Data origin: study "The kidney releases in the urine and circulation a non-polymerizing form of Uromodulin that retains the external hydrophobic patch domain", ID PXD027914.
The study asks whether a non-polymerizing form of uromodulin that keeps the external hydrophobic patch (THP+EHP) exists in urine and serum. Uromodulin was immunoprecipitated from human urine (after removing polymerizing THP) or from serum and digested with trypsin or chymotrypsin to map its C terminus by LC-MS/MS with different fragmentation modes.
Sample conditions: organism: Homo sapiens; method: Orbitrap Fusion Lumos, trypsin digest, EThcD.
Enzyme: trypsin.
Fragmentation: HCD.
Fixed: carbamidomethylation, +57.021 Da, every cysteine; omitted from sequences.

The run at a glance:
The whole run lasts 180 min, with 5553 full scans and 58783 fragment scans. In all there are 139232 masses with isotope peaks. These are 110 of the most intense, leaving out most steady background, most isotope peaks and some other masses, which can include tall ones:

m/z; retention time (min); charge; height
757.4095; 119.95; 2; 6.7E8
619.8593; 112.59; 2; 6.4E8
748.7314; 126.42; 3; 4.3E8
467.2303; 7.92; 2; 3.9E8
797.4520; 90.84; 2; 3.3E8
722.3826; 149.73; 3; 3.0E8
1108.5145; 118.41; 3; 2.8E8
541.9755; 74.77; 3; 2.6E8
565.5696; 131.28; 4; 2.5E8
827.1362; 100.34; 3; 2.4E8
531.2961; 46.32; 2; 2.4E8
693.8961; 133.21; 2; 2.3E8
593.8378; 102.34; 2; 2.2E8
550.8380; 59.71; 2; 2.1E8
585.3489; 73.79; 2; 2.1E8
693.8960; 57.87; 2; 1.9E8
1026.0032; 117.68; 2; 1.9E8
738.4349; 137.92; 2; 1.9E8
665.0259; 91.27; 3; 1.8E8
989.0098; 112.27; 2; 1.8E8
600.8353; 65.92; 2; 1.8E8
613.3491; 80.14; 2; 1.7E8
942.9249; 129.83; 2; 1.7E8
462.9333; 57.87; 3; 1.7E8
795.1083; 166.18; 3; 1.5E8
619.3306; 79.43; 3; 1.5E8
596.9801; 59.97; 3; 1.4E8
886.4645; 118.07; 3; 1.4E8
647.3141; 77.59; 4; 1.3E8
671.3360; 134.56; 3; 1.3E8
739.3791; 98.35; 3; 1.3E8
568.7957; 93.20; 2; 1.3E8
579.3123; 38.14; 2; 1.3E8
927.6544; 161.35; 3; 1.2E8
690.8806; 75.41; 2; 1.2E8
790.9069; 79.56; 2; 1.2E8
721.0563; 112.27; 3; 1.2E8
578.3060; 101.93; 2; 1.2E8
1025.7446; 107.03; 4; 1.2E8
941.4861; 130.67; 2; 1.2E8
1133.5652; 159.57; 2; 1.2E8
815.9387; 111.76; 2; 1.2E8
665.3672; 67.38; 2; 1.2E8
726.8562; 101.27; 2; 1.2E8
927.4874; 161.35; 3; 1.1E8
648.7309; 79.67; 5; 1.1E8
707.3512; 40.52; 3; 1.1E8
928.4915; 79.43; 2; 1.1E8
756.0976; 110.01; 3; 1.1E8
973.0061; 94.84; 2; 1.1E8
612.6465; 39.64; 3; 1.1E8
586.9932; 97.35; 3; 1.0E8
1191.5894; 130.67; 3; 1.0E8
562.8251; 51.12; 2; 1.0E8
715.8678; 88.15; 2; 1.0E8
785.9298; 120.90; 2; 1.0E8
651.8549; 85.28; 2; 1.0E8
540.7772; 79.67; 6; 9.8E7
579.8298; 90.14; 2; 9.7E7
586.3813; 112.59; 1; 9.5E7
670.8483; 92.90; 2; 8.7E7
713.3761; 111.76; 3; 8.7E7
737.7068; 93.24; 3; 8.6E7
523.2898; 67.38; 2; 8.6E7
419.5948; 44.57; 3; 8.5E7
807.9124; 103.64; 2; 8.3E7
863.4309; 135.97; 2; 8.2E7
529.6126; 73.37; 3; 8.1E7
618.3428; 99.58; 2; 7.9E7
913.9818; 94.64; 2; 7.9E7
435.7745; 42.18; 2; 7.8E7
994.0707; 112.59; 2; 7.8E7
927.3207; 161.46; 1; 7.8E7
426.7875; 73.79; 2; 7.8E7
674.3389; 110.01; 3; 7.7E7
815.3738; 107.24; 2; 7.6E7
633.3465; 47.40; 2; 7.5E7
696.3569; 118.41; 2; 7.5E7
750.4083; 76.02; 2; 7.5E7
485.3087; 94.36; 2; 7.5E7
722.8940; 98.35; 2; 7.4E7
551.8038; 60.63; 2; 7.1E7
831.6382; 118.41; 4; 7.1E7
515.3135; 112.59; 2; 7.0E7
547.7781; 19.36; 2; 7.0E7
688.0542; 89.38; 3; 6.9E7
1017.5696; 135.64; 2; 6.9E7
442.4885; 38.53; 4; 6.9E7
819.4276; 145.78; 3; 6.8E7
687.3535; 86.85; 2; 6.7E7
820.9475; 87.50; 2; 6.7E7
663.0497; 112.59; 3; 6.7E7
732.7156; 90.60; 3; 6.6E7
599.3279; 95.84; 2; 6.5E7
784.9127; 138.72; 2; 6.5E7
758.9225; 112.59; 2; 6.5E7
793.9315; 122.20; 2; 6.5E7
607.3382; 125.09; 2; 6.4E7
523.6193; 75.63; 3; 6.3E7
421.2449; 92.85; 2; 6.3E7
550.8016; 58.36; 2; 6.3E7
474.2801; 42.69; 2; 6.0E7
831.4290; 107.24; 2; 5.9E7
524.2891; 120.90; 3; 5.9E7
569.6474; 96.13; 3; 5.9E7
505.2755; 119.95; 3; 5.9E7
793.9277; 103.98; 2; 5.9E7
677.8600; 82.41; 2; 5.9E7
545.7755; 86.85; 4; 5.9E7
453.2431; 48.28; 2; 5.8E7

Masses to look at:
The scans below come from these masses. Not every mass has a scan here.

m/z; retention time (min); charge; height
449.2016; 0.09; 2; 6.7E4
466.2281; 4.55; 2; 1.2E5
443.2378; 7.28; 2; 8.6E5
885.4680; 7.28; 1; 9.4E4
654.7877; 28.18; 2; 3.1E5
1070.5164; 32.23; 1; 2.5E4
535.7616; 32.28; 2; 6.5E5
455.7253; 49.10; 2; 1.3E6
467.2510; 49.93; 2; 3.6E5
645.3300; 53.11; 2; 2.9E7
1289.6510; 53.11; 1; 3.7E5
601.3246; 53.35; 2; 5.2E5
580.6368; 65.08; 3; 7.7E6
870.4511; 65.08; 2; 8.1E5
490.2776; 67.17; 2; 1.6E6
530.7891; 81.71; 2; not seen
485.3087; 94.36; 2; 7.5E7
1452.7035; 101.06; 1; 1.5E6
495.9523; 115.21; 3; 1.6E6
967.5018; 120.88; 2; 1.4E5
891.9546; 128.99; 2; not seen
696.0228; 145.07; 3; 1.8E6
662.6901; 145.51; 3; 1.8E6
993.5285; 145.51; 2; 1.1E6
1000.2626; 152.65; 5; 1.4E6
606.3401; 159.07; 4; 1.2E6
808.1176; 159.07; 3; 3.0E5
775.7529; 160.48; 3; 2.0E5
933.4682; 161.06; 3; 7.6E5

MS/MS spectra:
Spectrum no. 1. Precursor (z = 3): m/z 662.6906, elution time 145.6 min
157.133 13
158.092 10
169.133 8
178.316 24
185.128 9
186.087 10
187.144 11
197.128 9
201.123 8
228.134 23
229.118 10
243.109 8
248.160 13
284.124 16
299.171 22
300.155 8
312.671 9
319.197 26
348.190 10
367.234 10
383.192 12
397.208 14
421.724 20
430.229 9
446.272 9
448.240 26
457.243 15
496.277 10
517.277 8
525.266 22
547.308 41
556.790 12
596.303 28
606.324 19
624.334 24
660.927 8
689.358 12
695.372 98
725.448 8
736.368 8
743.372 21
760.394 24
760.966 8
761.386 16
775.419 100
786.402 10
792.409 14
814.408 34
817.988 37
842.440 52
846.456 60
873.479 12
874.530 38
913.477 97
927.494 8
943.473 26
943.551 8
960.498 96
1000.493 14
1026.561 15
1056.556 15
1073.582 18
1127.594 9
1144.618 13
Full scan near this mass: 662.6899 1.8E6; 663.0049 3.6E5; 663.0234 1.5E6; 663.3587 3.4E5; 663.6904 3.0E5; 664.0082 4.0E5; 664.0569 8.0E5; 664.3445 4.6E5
Sequence: VPADIQAFALNALDVEATK
Confidence in the match: 98%
Fragment matches: 248.160 = y2, 319.197 = y3, 448.240 = y4, 547.308 = y5, 775.419 = y7, 846.456 = y8, 960.498 = y9, 1073.582 = y10, 1144.618 = y11, 197.128 = b2, 383.192 = b4, 496.277 = b5, 624.334 = b6, 695.372 = b7, 842.440 = b8, 913.477 = b9, 1026.561 = b10, 430.229 = y4-H2O, 943.473 = y9-NH3, 1056.556 = y10-NH3, 1127.594 = y11-NH3, 606.324 = b6-H2O, 169.133 = a2, 157.133 = int. AL-CO, 158.092 = int. NA-CO, 185.128 = int. AL, 186.087 = int. NA, 201.123 = int. DI-CO, 228.134 = int. LN, 229.118 = int. DI, 284.124 = int. PAD, 299.171 = int. ALN, 300.155 = int. ADI, 397.208 = int. PADI, 525.266 = int. PADIQ, 596.303 = int. PADIQA

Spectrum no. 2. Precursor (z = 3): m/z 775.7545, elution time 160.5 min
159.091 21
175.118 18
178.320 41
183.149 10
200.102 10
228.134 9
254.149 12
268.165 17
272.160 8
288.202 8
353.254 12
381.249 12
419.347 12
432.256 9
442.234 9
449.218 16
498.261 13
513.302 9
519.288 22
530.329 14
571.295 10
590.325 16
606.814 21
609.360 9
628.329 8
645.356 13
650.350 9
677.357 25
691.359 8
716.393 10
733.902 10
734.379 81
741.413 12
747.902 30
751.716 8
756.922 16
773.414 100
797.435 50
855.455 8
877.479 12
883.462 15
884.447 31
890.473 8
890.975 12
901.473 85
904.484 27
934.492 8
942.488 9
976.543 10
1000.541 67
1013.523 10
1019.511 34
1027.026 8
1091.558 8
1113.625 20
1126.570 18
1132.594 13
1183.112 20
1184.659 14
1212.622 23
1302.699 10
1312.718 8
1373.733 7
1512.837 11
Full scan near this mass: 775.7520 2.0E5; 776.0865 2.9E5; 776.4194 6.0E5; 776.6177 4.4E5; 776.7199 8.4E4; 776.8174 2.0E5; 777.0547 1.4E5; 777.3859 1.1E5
Sequence: LSALQDINSAQALVQGADEILR
Confidence in the match: 99%
Fragment matches: 175.118 = y1, 288.202 = y2, 530.329 = y4, 645.356 = y5, 716.393 = y6, 773.414 = y7, 901.473 = y8, 1000.541 = y9, 1113.625 = y10, 1184.659 = y11, 1312.718 = y12, 272.160 = b3, 513.302 = b5, 628.329 = b6, 741.413 = b7, 855.455 = b8, 942.488 = b9, 1013.523 = b10, 1212.622 = b12, 883.462 = y8-H2O, 884.447 = y8-NH3, 442.234 = y8-H2O++, 254.149 = b3-H2O, 200.102 = int. AQ, 228.134 = int. IN

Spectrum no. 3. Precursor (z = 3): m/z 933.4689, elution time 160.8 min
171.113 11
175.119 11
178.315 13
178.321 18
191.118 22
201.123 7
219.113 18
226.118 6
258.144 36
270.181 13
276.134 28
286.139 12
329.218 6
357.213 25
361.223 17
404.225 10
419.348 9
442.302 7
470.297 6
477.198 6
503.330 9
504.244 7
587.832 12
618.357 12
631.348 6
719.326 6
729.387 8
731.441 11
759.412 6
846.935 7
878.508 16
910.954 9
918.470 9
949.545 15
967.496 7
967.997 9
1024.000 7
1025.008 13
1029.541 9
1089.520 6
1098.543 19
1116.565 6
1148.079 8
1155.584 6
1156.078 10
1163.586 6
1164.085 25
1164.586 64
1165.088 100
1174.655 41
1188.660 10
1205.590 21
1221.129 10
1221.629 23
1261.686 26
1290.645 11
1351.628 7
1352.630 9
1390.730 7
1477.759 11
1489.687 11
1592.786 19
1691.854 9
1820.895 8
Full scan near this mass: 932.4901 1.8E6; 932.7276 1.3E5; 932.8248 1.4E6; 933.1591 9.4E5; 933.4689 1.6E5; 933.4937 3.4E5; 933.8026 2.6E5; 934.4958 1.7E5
Sequence: FAGIDVFDIEVDSESPQAFIDTVKR
Confidence in the match: 99%
Fragment matches: 175.119 = y1, 503.330 = y4, 618.357 = y5, 731.441 = y6, 878.508 = y7, 949.545 = y8, 1174.655 = y10, 587.832 = y10++, 1261.686 = y11, 631.348 = y11++, 1390.730 = y12, 1477.759 = y13, 1592.786 = y14, 1691.854 = y15, 1820.895 = y16, 910.954 = y16++, 967.496 = y17++, 1025.008 = y18++, 1098.543 = y19++, 1148.079 = y20++, 1205.590 = y21++, 1290.645 = y23++, 219.113 = b2, 276.134 = b3, 504.244 = b5, 1089.520 = b10-H2O, 191.118 = a2, 171.113 = int. GI, 201.123 = int. TV, 226.118 = int. PQ, 286.139 = int. GID, 329.218 = int. TVK, 477.198 = int. DVFD, 967.997 = y17++ 13C
Apparently also in the isolation window: SGLVLPALSLGLWHNFGDSTPIDTQR [z=3] - 258.144 = b3, 357.213 = b4, 404.225 = y3, 470.297 = b5, 729.387 = y6

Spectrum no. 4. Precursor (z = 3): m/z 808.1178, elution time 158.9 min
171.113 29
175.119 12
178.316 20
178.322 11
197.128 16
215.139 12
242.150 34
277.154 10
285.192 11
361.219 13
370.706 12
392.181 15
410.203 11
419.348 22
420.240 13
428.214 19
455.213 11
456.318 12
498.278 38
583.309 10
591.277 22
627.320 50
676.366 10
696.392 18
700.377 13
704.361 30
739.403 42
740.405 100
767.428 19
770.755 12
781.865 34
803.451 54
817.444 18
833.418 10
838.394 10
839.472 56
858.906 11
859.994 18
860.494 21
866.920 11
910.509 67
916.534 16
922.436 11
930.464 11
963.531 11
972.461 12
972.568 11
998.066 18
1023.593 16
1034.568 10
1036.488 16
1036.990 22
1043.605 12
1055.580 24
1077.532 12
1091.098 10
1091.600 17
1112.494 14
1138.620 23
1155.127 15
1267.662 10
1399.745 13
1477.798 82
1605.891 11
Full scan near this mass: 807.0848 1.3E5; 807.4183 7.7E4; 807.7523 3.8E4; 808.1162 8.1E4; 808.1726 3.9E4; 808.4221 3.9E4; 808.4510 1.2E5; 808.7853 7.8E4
Sequence: LGAADYLIKPLEDLAVLEHSVR
Confidence in the match: 99%
Fragment matches: 175.119 = y1, 361.219 = y3, 498.278 = y4, 627.320 = y5, 740.405 = y6, 370.706 = y6++, 839.472 = y7, 420.240 = y7++, 910.509 = y8, 1023.593 = y9, 1138.620 = y10, 1267.662 = y11, 1477.798 = y13, 739.403 = y13++, 1605.891 = y14, 803.451 = y14++, 859.994 = y15++, 916.534 = y16++, 998.066 = y17++, 1055.580 = y18++, 1091.098 = y19++, 1155.127 = y21++, 171.113 = b2, 242.150 = b3, 428.214 = b5, 591.277 = b6, 704.361 = b7, 817.444 = b8, 1399.745 = b13, 700.377 = b13++, 410.203 = b5-H2O, 676.366 = a7, 277.154 = int. YL, 392.181 = int. DYL, 455.213 = int. PLED, 860.494 = y15++ 13C, 1091.600 = y19++ 13C

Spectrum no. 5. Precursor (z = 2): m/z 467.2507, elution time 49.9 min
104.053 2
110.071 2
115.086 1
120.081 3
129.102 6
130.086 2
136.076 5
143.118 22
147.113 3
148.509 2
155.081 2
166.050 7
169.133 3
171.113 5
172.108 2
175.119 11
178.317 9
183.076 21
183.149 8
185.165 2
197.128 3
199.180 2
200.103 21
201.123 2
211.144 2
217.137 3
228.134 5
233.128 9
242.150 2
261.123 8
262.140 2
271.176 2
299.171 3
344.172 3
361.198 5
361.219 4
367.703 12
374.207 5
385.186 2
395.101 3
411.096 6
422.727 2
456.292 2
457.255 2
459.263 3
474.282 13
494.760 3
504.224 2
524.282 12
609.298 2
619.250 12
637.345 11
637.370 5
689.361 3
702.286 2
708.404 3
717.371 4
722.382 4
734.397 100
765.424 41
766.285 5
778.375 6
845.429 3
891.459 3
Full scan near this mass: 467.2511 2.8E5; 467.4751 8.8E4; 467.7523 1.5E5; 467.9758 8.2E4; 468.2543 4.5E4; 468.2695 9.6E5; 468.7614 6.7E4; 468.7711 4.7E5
Sequence: AQPYLWR
Confidence in the match: 90%
Fragment matches: 175.119 = y1, 361.198 = y2, 474.282 = y3, 637.345 = y4, 734.397 = y5, 367.703 = y5++, 200.103 = b2, 344.172 = y2-NH3, 457.255 = y3-NH3, 717.371 = y5-NH3, 845.429 = y6-NH3, 183.076 = b2-NH3, 172.108 = a2, 233.128 = int. PY-CO, 261.123 = int. PY, 374.207 = int. PYL, 136.076 = Imm-Y
Apparently also in the isolation window: MRTDDM(ox)LPICDKLDK [z=4] - 147.113 = y1, 262.140 = y2, 504.224 = b4, 619.250 = b5, 766.285 = b6, 778.375 = y6, 891.459 = y7

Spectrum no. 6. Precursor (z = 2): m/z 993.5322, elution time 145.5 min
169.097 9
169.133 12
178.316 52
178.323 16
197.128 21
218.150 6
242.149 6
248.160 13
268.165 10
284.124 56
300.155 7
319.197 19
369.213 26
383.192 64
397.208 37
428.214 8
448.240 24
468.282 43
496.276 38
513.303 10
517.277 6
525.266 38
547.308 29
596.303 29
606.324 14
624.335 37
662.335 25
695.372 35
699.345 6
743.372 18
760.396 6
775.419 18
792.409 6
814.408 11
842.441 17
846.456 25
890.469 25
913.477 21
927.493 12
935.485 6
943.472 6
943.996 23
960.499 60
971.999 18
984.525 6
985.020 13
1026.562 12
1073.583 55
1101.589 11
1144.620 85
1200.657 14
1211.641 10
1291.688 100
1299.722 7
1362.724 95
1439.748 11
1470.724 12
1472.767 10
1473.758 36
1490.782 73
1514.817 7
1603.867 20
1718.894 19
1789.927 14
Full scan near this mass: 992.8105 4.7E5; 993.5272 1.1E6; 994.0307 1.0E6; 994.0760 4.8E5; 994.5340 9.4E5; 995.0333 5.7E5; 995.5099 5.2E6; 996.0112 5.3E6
Same neutral mass as scan 1, in a different charge state and at about the same time. The peaks in common include scan 1's y3, y4, y5, y7, y8, y9, y10 and y11.
Sequence: VPADIQAFALNALDVEATK
Confidence in the match: 99%
Fragment matches: 248.160 = y2, 319.197 = y3, 448.240 = y4, 547.308 = y5, 662.335 = y6, 775.419 = y7, 846.456 = y8, 960.499 = y9, 1073.583 = y10, 1144.620 = y11, 1291.688 = y12, 1362.724 = y13, 1490.782 = y14, 1603.867 = y15, 1718.894 = y16, 1789.927 = y17, 943.996 = y18++, 197.128 = b2, 268.165 = b3, 383.192 = b4, 496.276 = b5, 624.335 = b6, 695.372 = b7, 842.441 = b8, 913.477 = b9, 1026.562 = b10, 1211.641 = b12, 1439.748 = b14, 943.472 = y9-NH3, 1472.767 = y14-H2O, 1473.758 = y14-NH3, 935.485 = y18-NH3++, 606.324 = b6-H2O, 169.133 = a2, 468.282 = a5, 984.525 = precursor-H2O++, 985.020 = precursor-NH3++, 169.097 = int. PA, 242.149 = int. IQ, 284.124 = int. PAD, 300.155 = int. ADI, 397.208 = int. PADI, 428.214 = int. ADIQ, 525.266 = int. PADIQ, 596.303 = int. PADIQA

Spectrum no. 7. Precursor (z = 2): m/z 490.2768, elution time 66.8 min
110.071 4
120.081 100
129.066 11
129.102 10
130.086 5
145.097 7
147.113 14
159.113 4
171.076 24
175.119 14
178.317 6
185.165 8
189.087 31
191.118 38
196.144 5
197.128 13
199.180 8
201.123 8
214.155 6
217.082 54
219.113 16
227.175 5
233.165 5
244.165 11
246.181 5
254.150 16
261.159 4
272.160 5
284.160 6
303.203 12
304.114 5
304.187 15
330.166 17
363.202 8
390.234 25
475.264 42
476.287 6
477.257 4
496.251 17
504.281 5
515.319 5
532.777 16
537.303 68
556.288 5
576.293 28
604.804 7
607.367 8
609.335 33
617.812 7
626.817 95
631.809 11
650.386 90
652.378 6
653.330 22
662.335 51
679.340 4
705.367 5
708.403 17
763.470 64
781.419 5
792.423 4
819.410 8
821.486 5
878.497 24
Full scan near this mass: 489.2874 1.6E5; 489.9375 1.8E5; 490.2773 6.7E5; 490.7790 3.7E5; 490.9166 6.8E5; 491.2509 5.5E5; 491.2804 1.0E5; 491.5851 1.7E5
Sequence: TDILFSGVK
Confidence in the match: 99%
Fragment matches: 147.113 = y1, 246.181 = y2, 303.203 = y3, 390.234 = y4, 537.303 = y5, 650.386 = y6, 763.470 = y7, 878.497 = y8, 217.082 = b2, 330.166 = b3, 129.102 = y1-H2O, 130.086 = y1-NH3, 189.087 = a2, 199.180 = int. IL-CO, 227.175 = int. IL, 233.165 = int. LF-CO, 261.159 = int. LF, 120.081 = Imm-F

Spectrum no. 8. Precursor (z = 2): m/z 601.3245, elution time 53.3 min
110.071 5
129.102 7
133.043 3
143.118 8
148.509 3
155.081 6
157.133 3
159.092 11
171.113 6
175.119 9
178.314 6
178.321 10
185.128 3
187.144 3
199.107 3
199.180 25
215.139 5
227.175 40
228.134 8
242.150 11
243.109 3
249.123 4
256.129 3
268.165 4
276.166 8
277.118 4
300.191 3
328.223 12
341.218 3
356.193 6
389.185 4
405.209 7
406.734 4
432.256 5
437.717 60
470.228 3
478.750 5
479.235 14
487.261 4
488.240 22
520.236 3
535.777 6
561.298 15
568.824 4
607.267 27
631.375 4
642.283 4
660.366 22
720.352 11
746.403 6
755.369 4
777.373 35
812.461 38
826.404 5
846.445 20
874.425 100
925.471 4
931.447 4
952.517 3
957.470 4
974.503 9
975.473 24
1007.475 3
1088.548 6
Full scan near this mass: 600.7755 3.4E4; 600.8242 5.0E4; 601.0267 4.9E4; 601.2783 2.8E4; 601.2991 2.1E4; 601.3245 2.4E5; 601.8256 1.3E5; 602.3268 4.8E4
Sequence: LLTPGISDETR
Confidence in the match: 99%
Fragment matches: 175.119 = y1, 276.166 = y2, 405.209 = y3, 520.236 = y4, 607.267 = y5, 720.352 = y6, 777.373 = y7, 874.425 = y8, 437.717 = y8++, 975.473 = y9, 488.240 = y9++, 1088.548 = y10, 227.175 = b2, 328.223 = b3, 957.470 = y9-H2O, 479.235 = y9-H2O++, 535.777 = y10-H2O++, 199.180 = a2, 143.118 = int. GI-CO, 155.081 = int. PG, 171.113 = int. GI, 187.144 = int. LT-CO, 199.107 = int. TP, 215.139 = int. LT, 256.129 = int. TPG, 268.165 = int. PGI

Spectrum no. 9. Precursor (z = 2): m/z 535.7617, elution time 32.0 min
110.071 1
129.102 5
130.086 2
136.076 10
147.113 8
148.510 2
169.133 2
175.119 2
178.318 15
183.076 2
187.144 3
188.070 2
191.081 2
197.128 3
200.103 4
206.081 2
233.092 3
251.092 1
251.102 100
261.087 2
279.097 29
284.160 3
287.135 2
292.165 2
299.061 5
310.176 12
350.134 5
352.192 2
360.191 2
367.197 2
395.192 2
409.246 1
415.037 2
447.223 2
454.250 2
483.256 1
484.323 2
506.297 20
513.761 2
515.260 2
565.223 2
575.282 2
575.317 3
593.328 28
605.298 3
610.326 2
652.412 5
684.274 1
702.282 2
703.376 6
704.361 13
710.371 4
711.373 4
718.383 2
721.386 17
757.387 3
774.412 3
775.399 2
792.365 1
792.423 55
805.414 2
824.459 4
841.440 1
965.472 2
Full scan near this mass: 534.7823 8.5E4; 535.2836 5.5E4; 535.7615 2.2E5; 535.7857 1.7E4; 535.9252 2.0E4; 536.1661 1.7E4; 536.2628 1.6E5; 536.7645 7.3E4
Sequence: DYAQSPVYK
Confidence in the match: 99%
Fragment matches: 147.113 = y1, 310.176 = y2, 409.246 = y3, 506.297 = y4, 593.328 = y5, 721.386 = y6, 792.423 = y7, 279.097 = b2, 350.134 = b3, 565.223 = b5, 129.102 = y1-H2O, 130.086 = y1-NH3, 292.165 = y2-H2O, 575.317 = y5-H2O, 703.376 = y6-H2O, 704.361 = y6-NH3, 352.192 = y6-H2O++, 774.412 = y7-H2O, 775.399 = y7-NH3, 261.087 = b2-H2O, 251.102 = a2, 169.133 = int. PV-CO, 197.128 = int. PV, 200.103 = int. AQ, 284.160 = int. SPV, 287.135 = int. AQS, 360.191 = int. PVY, 447.223 = int. SPVY, 136.076 = Imm-Y
Apparently also in the isolation window: HADYTNVSLTQNSR [z=3] - 175.119 = y1, 605.298 = y5, 702.282 = b6, 718.383 = y6, 805.414 = y7

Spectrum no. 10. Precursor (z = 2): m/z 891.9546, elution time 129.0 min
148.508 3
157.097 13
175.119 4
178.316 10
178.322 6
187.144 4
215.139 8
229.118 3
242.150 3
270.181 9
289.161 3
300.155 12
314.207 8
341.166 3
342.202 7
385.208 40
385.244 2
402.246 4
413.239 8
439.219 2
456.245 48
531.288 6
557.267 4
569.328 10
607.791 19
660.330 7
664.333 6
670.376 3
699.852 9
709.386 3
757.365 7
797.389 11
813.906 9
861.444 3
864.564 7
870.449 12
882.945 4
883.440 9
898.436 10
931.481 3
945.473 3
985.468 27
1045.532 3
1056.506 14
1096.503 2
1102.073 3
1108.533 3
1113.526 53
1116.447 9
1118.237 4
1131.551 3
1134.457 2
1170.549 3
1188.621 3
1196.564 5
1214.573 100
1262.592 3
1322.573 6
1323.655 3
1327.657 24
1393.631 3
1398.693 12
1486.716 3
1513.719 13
Sequence: (carb)-LLDAITGASTHEELNR
Confidence in the match: 85%
Fragment matches: 175.119 = y1, 289.161 = y2, 402.246 = y3, 531.288 = y4, 660.330 = y5, 797.389 = y6, 898.436 = y7, 985.468 = y8, 1056.506 = y9, 1113.526 = y10, 557.267 = y10++, 1214.573 = y11, 607.791 = y11++, 1327.657 = y12, 664.333 = y12++, 1398.693 = y13, 699.852 = y13++, 1513.719 = y14, 757.365 = y14++, 813.906 = y15++, 157.097 = b1, 270.181 = b2, 385.208 = b3, 456.245 = b4, 569.328 = b5, 670.376 = b6, 1096.503 = y10-NH3, 1196.564 = y11-H2O, 709.386 = b7-H2O, 882.945 = precursor-H2O++, 883.440 = precursor-NH3++, 187.144 = int. IT-CO, 215.139 = int. IT, 229.118 = int. LD, 300.155 = int. LDA, 413.239 = int. LDAI

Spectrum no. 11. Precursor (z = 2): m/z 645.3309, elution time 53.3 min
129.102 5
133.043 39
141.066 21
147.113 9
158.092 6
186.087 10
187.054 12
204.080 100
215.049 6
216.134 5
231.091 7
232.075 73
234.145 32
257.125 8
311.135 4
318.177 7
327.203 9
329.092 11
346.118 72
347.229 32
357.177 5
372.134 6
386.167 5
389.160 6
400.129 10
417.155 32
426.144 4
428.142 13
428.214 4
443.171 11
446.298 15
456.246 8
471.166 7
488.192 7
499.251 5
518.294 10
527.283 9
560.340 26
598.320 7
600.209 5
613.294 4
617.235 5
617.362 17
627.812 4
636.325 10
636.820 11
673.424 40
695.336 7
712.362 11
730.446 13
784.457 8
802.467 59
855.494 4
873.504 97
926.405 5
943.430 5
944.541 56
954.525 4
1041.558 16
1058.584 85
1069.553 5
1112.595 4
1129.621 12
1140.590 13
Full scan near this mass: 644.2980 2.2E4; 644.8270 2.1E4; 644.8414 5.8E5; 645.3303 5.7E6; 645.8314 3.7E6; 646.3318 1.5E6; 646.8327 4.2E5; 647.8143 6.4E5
Sequence: CANAAELNVLSK
Confidence in the match: 99%
Fragment matches: 147.113 = y1, 234.145 = y2, 347.229 = y3, 446.298 = y4, 560.340 = y5, 673.424 = y6, 802.467 = y7, 873.504 = y8, 944.541 = y9, 1058.584 = y10, 1129.621 = y11, 232.075 = b2, 346.118 = b3, 417.155 = b4, 488.192 = b5, 617.235 = b6, 943.430 = b9, 129.102 = y1-H2O, 216.134 = y2-H2O, 784.457 = y7-H2O, 855.494 = y8-H2O, 1041.558 = y10-NH3, 1112.595 = y11-NH3, 329.092 = b3-NH3, 400.129 = b4-NH3, 471.166 = b5-NH3, 600.209 = b6-NH3, 926.405 = b9-NH3, 133.043 = a1, 204.080 = a2, 389.160 = a4, 636.325 = precursor-H2O++, 636.820 = precursor-NH3++, 158.092 = int. AN-CO, 186.087 = int. AN, 257.125 = int. ANA, 327.203 = int. LNV, 357.177 = int. ELN, 386.167 = int. NAAE, 428.214 = int. AELN, 456.246 = int. ELNV
Apparently also in the isolation window: ESNDLIVTVNGK [z=2] - 318.177 = y3, 518.294 = y5, 617.362 = y6, 730.446 = y7

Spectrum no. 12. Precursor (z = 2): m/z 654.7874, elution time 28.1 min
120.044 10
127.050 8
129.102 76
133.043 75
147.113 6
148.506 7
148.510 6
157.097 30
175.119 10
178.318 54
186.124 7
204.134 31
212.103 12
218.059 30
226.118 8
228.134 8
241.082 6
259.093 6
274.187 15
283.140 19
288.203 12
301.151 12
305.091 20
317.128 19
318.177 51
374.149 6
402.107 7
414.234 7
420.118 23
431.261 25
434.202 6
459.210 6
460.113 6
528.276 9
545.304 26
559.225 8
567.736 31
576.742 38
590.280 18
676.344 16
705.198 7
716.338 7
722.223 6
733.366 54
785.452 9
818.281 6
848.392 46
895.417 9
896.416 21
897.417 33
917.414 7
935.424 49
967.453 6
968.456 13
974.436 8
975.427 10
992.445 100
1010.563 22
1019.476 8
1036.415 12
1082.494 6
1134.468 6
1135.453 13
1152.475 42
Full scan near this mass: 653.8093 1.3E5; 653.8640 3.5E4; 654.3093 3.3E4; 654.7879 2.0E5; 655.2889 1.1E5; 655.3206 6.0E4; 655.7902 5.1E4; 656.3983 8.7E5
Sequence: GVCGSDGMNINGK
Confidence in the match: 99%
Fragment matches: 147.113 = y1, 204.134 = y2, 318.177 = y3, 431.261 = y4, 545.304 = y5, 676.344 = y6, 733.366 = y7, 848.392 = y8, 935.424 = y9, 992.445 = y10, 1152.475 = y11, 576.742 = y11++, 157.097 = b2, 317.128 = b3, 374.149 = b4, 186.124 = y2-H2O, 301.151 = y3-NH3, 414.234 = y4-NH3, 528.276 = y5-NH3, 716.338 = y7-NH3, 917.414 = y9-H2O, 459.210 = y9-H2O++, 974.436 = y10-H2O, 975.427 = y10-NH3, 1134.468 = y11-H2O, 1135.453 = y11-NH3, 567.736 = y11-H2O++, 129.102 = a2, 218.059 = int. CG, 228.134 = int. NI, 305.091 = int. CGS, 420.118 = int. CGSD, 133.043 = Imm-C(cam)

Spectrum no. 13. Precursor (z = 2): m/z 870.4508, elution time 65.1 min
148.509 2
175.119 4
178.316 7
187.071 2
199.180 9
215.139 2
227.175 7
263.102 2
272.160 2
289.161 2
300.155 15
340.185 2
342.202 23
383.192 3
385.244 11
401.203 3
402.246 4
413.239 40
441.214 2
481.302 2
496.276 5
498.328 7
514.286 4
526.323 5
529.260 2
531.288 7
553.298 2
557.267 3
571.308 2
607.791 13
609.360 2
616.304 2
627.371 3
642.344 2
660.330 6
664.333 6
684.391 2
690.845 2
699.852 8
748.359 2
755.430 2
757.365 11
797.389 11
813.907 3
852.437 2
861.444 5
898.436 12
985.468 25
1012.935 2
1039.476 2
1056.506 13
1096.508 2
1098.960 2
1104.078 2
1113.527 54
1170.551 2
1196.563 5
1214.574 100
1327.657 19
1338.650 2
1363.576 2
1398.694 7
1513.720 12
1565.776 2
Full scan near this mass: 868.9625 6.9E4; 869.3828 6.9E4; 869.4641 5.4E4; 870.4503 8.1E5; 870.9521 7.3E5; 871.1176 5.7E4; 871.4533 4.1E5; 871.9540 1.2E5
Relative to scan 10, this peptide measures about 43.01 Da lighter. Shared peaks include that scan's y11++, y12, y12++, y13, y13++, y14, y14++ and y15++. Moved by the same mass: scan 10's b2 to 227.175, b3 to 342.202, b4 to 413.239, b5 to 526.323, b6 to 627.371.
Sequence: LLDAITGASTHEELNR
Confidence in the match: 99%
Fragment matches: 175.119 = y1, 289.161 = y2, 402.246 = y3, 531.288 = y4, 660.330 = y5, 797.389 = y6, 898.436 = y7, 985.468 = y8, 1056.506 = y9, 1113.527 = y10, 557.267 = y10++, 1214.574 = y11, 607.791 = y11++, 1327.657 = y12, 664.333 = y12++, 1398.694 = y13, 699.852 = y13++, 1513.720 = y14, 757.365 = y14++, 813.907 = y15++, 227.175 = b2, 342.202 = b3, 413.239 = b4, 526.323 = b5, 627.371 = b6, 684.391 = b7, 755.430 = b8, 1338.650 = b13, 1565.776 = b15, 1039.476 = y9-NH3, 1096.508 = y10-NH3, 1196.563 = y11-H2O, 690.845 = y13-H2O++, 748.359 = y14-H2O++, 609.360 = b6-H2O, 199.180 = a2, 385.244 = a4, 498.328 = a5, 861.444 = precursor-H2O++, 187.071 = int. DA, 215.139 = int. IT, 272.160 = int. ITG, 300.155 = int. LDA, 401.203 = int. DAIT

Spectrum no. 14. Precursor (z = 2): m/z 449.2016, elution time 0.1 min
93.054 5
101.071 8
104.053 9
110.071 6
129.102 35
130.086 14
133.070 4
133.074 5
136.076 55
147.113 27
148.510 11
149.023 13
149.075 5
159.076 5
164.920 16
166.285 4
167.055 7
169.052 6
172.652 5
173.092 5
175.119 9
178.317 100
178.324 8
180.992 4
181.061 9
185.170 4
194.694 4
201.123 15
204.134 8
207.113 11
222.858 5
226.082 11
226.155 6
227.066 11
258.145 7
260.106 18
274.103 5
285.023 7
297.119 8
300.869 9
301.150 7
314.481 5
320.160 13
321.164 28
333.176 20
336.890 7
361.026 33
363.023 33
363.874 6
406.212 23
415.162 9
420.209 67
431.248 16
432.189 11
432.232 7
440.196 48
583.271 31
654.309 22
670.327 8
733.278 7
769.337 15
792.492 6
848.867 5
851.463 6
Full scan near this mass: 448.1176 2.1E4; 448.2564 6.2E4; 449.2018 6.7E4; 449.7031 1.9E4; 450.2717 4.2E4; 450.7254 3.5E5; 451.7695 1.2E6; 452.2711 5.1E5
Sequence: QDAYSGEK
Confidence in the match: 99%
Fragment matches: 147.113 = y1, 333.176 = y3, 420.209 = y4, 583.271 = y5, 654.309 = y6, 769.337 = y7, 129.102 = y1-H2O, 130.086 = y1-NH3, 258.145 = y2-H2O, 226.082 = b2-H2O, 227.066 = b2-NH3, 297.119 = b3-H2O, 733.278 = b7-H2O, 101.071 = a1, 440.196 = precursor-H2O++, 274.103 = int. SGE, 136.076 = Imm-Y

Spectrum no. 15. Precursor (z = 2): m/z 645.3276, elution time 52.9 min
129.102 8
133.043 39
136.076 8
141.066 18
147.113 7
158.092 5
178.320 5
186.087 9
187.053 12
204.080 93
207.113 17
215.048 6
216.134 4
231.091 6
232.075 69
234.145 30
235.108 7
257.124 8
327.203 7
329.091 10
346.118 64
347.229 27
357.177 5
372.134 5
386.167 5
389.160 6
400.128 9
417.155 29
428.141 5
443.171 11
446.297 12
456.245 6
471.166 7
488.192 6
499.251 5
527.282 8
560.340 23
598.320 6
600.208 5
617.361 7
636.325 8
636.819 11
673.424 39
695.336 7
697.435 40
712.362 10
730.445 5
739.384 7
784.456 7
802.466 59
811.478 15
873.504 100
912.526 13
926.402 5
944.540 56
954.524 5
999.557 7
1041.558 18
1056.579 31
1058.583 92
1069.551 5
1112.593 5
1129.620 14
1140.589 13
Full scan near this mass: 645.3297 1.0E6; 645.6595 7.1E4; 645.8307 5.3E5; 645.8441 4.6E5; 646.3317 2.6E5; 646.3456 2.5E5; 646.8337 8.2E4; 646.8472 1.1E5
Same precursor as scan 11 and at about the same time. The peaks in common include scan 11's y4, y5, y6, y7, y8, y9, y10 and y11.
Sequence: CANAAELNVLSK
Confidence in the match: 99%
Fragment matches: 147.113 = y1, 234.145 = y2, 347.229 = y3, 446.297 = y4, 560.340 = y5, 673.424 = y6, 802.466 = y7, 873.504 = y8, 944.540 = y9, 1058.583 = y10, 1129.620 = y11, 232.075 = b2, 346.118 = b3, 417.155 = b4, 488.192 = b5, 129.102 = y1-H2O, 216.134 = y2-H2O, 784.456 = y7-H2O, 1041.558 = y10-NH3, 1112.593 = y11-NH3, 329.091 = b3-NH3, 400.128 = b4-NH3, 471.166 = b5-NH3, 600.208 = b6-NH3, 926.402 = b9-NH3, 133.043 = a1, 204.080 = a2, 389.160 = a4, 636.325 = precursor-H2O++, 636.819 = precursor-NH3++, 158.092 = int. AN-CO, 186.087 = int. AN, 257.124 = int. ANA, 327.203 = int. LNV, 357.177 = int. ELN, 386.167 = int. NAAE, 456.245 = int. ELNV

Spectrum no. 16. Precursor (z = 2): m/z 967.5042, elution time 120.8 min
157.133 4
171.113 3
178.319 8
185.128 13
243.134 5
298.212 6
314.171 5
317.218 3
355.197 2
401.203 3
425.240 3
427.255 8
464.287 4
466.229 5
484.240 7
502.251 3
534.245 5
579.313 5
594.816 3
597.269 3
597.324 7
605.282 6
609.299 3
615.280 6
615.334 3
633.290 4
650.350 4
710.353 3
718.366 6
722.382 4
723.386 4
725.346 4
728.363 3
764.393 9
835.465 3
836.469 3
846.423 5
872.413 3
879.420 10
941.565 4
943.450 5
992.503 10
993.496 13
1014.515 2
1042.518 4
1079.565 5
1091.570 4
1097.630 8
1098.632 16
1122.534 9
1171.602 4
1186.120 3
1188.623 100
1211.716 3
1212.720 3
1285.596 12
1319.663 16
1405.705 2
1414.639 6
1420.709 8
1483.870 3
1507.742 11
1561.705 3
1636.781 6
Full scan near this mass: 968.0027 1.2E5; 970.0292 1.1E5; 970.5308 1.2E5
Sequence: IAIESTMPVIDNGEFAVK
Confidence in the match: 99%
Fragment matches: 317.218 = y3, 464.287 = y4, 650.350 = y6, 764.393 = y7, 879.420 = y8, 992.503 = y9, 1091.570 = y10, 1188.623 = y11, 594.816 = y11++, 1319.663 = y12, 1420.709 = y13, 1507.742 = y14, 1636.781 = y15, 185.128 = b2, 298.212 = b3, 427.255 = b4, 615.334 = b6, 1171.602 = y11-NH3, 597.324 = b6-H2O, 728.363 = b7-H2O, 157.133 = a2, 171.113 = int. AV, 243.134 = int. IE, 314.171 = int. AIE, 401.203 = int. AIES, 425.240 = int. PVID

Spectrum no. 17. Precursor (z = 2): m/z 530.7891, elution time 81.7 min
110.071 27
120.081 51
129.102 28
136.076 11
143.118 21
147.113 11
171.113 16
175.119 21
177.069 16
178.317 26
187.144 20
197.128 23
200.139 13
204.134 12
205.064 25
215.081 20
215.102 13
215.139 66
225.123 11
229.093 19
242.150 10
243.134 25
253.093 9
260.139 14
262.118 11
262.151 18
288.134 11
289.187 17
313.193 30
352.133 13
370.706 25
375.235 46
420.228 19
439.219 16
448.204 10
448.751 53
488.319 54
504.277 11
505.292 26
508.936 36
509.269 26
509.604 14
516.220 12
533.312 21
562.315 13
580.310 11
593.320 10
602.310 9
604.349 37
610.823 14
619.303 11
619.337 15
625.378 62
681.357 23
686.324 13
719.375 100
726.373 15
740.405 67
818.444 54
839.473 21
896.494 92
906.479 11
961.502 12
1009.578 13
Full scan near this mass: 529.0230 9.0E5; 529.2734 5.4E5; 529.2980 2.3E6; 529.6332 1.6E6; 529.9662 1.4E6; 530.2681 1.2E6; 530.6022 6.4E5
Sequence: ELVDALMAAK
Confidence in the match: 99%
Fragment matches: 147.113 = y1, 289.187 = y3, 420.228 = y4, 533.312 = y5, 604.349 = y6, 719.375 = y7, 818.444 = y8, 243.134 = b2, 129.102 = y1-H2O, 200.139 = y2-H2O, 225.123 = b2-H2O, 439.219 = b4-H2O, 215.139 = a2
Apparently also in the isolation window: M(ox)GFNNLGVDHLLSR [z=3] - 175.119 = y1, 205.064 = b2, 262.151 = y2, 352.133 = b3, 375.235 = y3, 488.319 = y4, 625.378 = y5, 740.405 = y6, 839.473 = y7, 896.494 = y8, 1009.578 = y9

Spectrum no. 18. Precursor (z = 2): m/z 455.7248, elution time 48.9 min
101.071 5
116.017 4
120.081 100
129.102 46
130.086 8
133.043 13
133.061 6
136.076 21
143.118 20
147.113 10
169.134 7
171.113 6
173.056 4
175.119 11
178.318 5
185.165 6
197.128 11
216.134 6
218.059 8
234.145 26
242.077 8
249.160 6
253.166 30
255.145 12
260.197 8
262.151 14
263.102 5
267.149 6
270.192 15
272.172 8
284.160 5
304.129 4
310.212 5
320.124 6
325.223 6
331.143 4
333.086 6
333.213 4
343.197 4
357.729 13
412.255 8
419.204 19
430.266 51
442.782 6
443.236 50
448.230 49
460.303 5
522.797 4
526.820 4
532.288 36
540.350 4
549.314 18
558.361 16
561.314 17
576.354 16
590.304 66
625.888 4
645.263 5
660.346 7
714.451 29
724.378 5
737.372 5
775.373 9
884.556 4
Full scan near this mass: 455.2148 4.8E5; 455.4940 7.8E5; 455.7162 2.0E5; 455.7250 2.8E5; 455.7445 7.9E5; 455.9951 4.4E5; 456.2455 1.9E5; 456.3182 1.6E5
Sequence: EGYIWSR
Confidence in the match: 45%
Other possibilities: EGYLWSR, probability 45%
Fragment matches under the best match: 175.119 = y1, 262.151 = y2, 448.230 = y3, 561.314 = y4, 724.378 = y5, 136.076 = Imm-Y
Apparently also in the isolation window: IRFDQDCGIGVKPVSK [z=4] - 147.113 = y1, 234.145 = y2, 270.192 = b2, 333.213 = y3, 430.266 = y4, 532.288 = b4, 558.361 = y5, 660.346 = b5, 714.451 = y7, 775.373 = b6, 884.556 = y9

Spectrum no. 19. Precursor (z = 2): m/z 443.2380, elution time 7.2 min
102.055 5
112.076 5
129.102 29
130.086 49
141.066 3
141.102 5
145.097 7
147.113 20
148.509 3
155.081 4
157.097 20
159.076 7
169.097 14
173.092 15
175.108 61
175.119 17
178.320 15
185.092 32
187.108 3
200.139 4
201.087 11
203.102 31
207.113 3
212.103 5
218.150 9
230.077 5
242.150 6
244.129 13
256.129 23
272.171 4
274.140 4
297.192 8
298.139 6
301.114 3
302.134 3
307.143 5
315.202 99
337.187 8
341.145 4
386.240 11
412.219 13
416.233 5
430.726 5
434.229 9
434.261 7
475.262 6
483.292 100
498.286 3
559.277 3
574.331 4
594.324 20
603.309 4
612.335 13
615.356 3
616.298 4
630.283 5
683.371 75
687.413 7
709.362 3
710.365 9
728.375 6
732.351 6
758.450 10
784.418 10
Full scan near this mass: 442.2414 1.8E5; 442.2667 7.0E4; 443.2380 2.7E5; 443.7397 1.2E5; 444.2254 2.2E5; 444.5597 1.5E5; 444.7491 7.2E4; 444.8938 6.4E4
Sequence: TTAEPAPAK
Confidence in the match: 99%
Fragment matches: 147.113 = y1, 218.150 = y2, 315.202 = y3, 386.240 = y4, 483.292 = y5, 242.150 = y5++, 612.335 = y6, 683.371 = y7, 784.418 = y8, 203.102 = b2, 274.140 = b3, 129.102 = y1-H2O, 130.086 = y1-NH3, 200.139 = y2-H2O, 297.192 = y3-H2O, 594.324 = y6-H2O, 185.092 = b2-H2O, 256.129 = b3-H2O, 175.108 = a2, 434.229 = precursor-H2O++, 141.102 = int. PA-CO, 145.097 = int. TA-CO, 155.081 = int. TA-H2O, 169.097 = int. PA, 173.092 = int. TA, 201.087 = int. AE, 298.139 = int. AEP, 302.134 = int. TAE, 337.187 = int. PAPA, 102.055 = Imm-E

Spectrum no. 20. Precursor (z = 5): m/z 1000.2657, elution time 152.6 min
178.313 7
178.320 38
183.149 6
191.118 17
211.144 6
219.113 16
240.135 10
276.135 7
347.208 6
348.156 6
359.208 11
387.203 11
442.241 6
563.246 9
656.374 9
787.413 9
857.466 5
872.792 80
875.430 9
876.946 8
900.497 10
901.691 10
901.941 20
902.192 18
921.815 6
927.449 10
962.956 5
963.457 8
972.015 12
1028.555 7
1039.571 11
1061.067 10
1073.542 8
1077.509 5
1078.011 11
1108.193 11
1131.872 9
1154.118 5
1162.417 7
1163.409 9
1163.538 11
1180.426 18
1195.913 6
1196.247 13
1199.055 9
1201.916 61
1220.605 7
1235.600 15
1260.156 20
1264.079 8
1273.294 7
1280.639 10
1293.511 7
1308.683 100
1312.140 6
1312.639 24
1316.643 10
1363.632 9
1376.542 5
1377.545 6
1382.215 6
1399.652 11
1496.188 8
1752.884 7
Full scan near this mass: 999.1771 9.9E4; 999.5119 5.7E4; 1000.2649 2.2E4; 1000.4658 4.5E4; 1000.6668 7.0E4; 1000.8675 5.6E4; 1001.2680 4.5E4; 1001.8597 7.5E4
Sequence: no peptide assigned

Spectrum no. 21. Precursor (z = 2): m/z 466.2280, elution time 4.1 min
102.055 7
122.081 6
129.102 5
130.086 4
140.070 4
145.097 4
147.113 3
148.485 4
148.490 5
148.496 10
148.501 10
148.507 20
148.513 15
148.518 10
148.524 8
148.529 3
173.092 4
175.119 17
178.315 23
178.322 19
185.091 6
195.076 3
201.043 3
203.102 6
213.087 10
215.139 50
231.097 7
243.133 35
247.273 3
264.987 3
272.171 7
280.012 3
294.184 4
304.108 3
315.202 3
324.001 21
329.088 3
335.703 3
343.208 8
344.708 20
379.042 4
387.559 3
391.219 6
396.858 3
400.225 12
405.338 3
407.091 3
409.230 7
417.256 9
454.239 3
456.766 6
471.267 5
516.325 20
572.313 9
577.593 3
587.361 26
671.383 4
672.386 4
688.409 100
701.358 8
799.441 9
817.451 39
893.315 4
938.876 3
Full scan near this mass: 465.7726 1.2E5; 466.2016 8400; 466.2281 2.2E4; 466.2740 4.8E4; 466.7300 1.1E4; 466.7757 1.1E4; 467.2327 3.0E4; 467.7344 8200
Sequence: ETETQAPR
Confidence in the match: 90%
Fragment matches: 175.119 = y1, 272.171 = y2, 343.208 = y3, 471.267 = y4, 572.313 = y5, 701.358 = y6, 231.097 = b2, 454.239 = y4-NH3, 213.087 = b2-H2O, 102.055 = a1, 203.102 = a2

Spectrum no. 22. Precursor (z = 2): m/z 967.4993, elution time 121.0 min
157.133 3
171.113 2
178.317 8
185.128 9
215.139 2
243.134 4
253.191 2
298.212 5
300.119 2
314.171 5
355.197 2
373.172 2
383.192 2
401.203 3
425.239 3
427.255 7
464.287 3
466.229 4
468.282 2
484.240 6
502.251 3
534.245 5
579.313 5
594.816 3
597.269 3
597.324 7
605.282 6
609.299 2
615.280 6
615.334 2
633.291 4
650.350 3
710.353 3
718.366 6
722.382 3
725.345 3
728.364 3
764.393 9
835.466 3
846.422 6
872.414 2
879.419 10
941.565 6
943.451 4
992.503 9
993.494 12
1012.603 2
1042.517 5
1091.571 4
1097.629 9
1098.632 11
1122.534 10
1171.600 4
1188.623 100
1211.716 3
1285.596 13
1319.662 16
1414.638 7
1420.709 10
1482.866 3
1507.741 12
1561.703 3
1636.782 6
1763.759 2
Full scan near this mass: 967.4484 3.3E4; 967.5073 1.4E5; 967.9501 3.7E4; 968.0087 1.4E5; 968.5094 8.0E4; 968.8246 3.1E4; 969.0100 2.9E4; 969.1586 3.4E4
Same precursor as scan 16 and at about the same time. The peaks in common include scan 16's y9, y10, y11, y11++, y12, y13, y14 and y15.
Sequence: IAIESTMPVIDNGEFAVK
Confidence in the match: 99%
Fragment matches: 464.287 = y4, 650.350 = y6, 764.393 = y7, 879.419 = y8, 992.503 = y9, 1091.571 = y10, 1188.623 = y11, 594.816 = y11++, 1319.662 = y12, 1420.709 = y13, 1507.741 = y14, 1636.782 = y15, 185.128 = b2, 298.212 = b3, 427.255 = b4, 615.334 = b6, 1171.600 = y11-NH3, 597.324 = b6-H2O, 728.364 = b7-H2O, 157.133 = a2, 171.113 = int. AV, 215.139 = int. IE-CO, 243.134 = int. IE, 314.171 = int. AIE, 401.203 = int. AIES, 425.239 = int. PVID

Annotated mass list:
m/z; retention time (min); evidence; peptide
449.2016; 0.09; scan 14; QDAYSGEK
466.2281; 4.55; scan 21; ETETQAPR
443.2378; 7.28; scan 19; TTAEPAPAK
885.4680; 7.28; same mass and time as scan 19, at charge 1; TTAEPAPAK
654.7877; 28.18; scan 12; GVCGSDGMNINGK
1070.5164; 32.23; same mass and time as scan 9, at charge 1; DYAQSPVYK
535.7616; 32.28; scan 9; DYAQSPVYK
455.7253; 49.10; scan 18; EGYIWSR (I or L uncertain)
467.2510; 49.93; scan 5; AQPYLWR
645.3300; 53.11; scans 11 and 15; CANAAELNVLSK
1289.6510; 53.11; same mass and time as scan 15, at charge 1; CANAAELNVLSK
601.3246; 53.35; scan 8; LLTPGISDETR
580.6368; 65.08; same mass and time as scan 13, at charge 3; LLDAITGASTHEELNR
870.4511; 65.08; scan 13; LLDAITGASTHEELNR
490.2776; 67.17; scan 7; TDILFSGVK
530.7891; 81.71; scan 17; ELVDALMAAK
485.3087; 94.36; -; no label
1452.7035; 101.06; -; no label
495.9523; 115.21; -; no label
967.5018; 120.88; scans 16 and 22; IAIESTMPVIDNGEFAVK
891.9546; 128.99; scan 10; (carb)-LLDAITGASTHEELNR
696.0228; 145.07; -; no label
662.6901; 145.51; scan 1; VPADIQAFALNALDVEATK
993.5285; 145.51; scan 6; VPADIQAFALNALDVEATK
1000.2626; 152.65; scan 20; no label
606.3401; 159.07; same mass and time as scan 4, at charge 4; LGAADYLIKPLEDLAVLEHSVR
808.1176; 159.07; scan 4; LGAADYLIKPLEDLAVLEHSVR
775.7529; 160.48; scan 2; LSALQDINSAQALVQGADEILR
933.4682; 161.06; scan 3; FAGIDVFDIEVDSESPQAFIDTVKR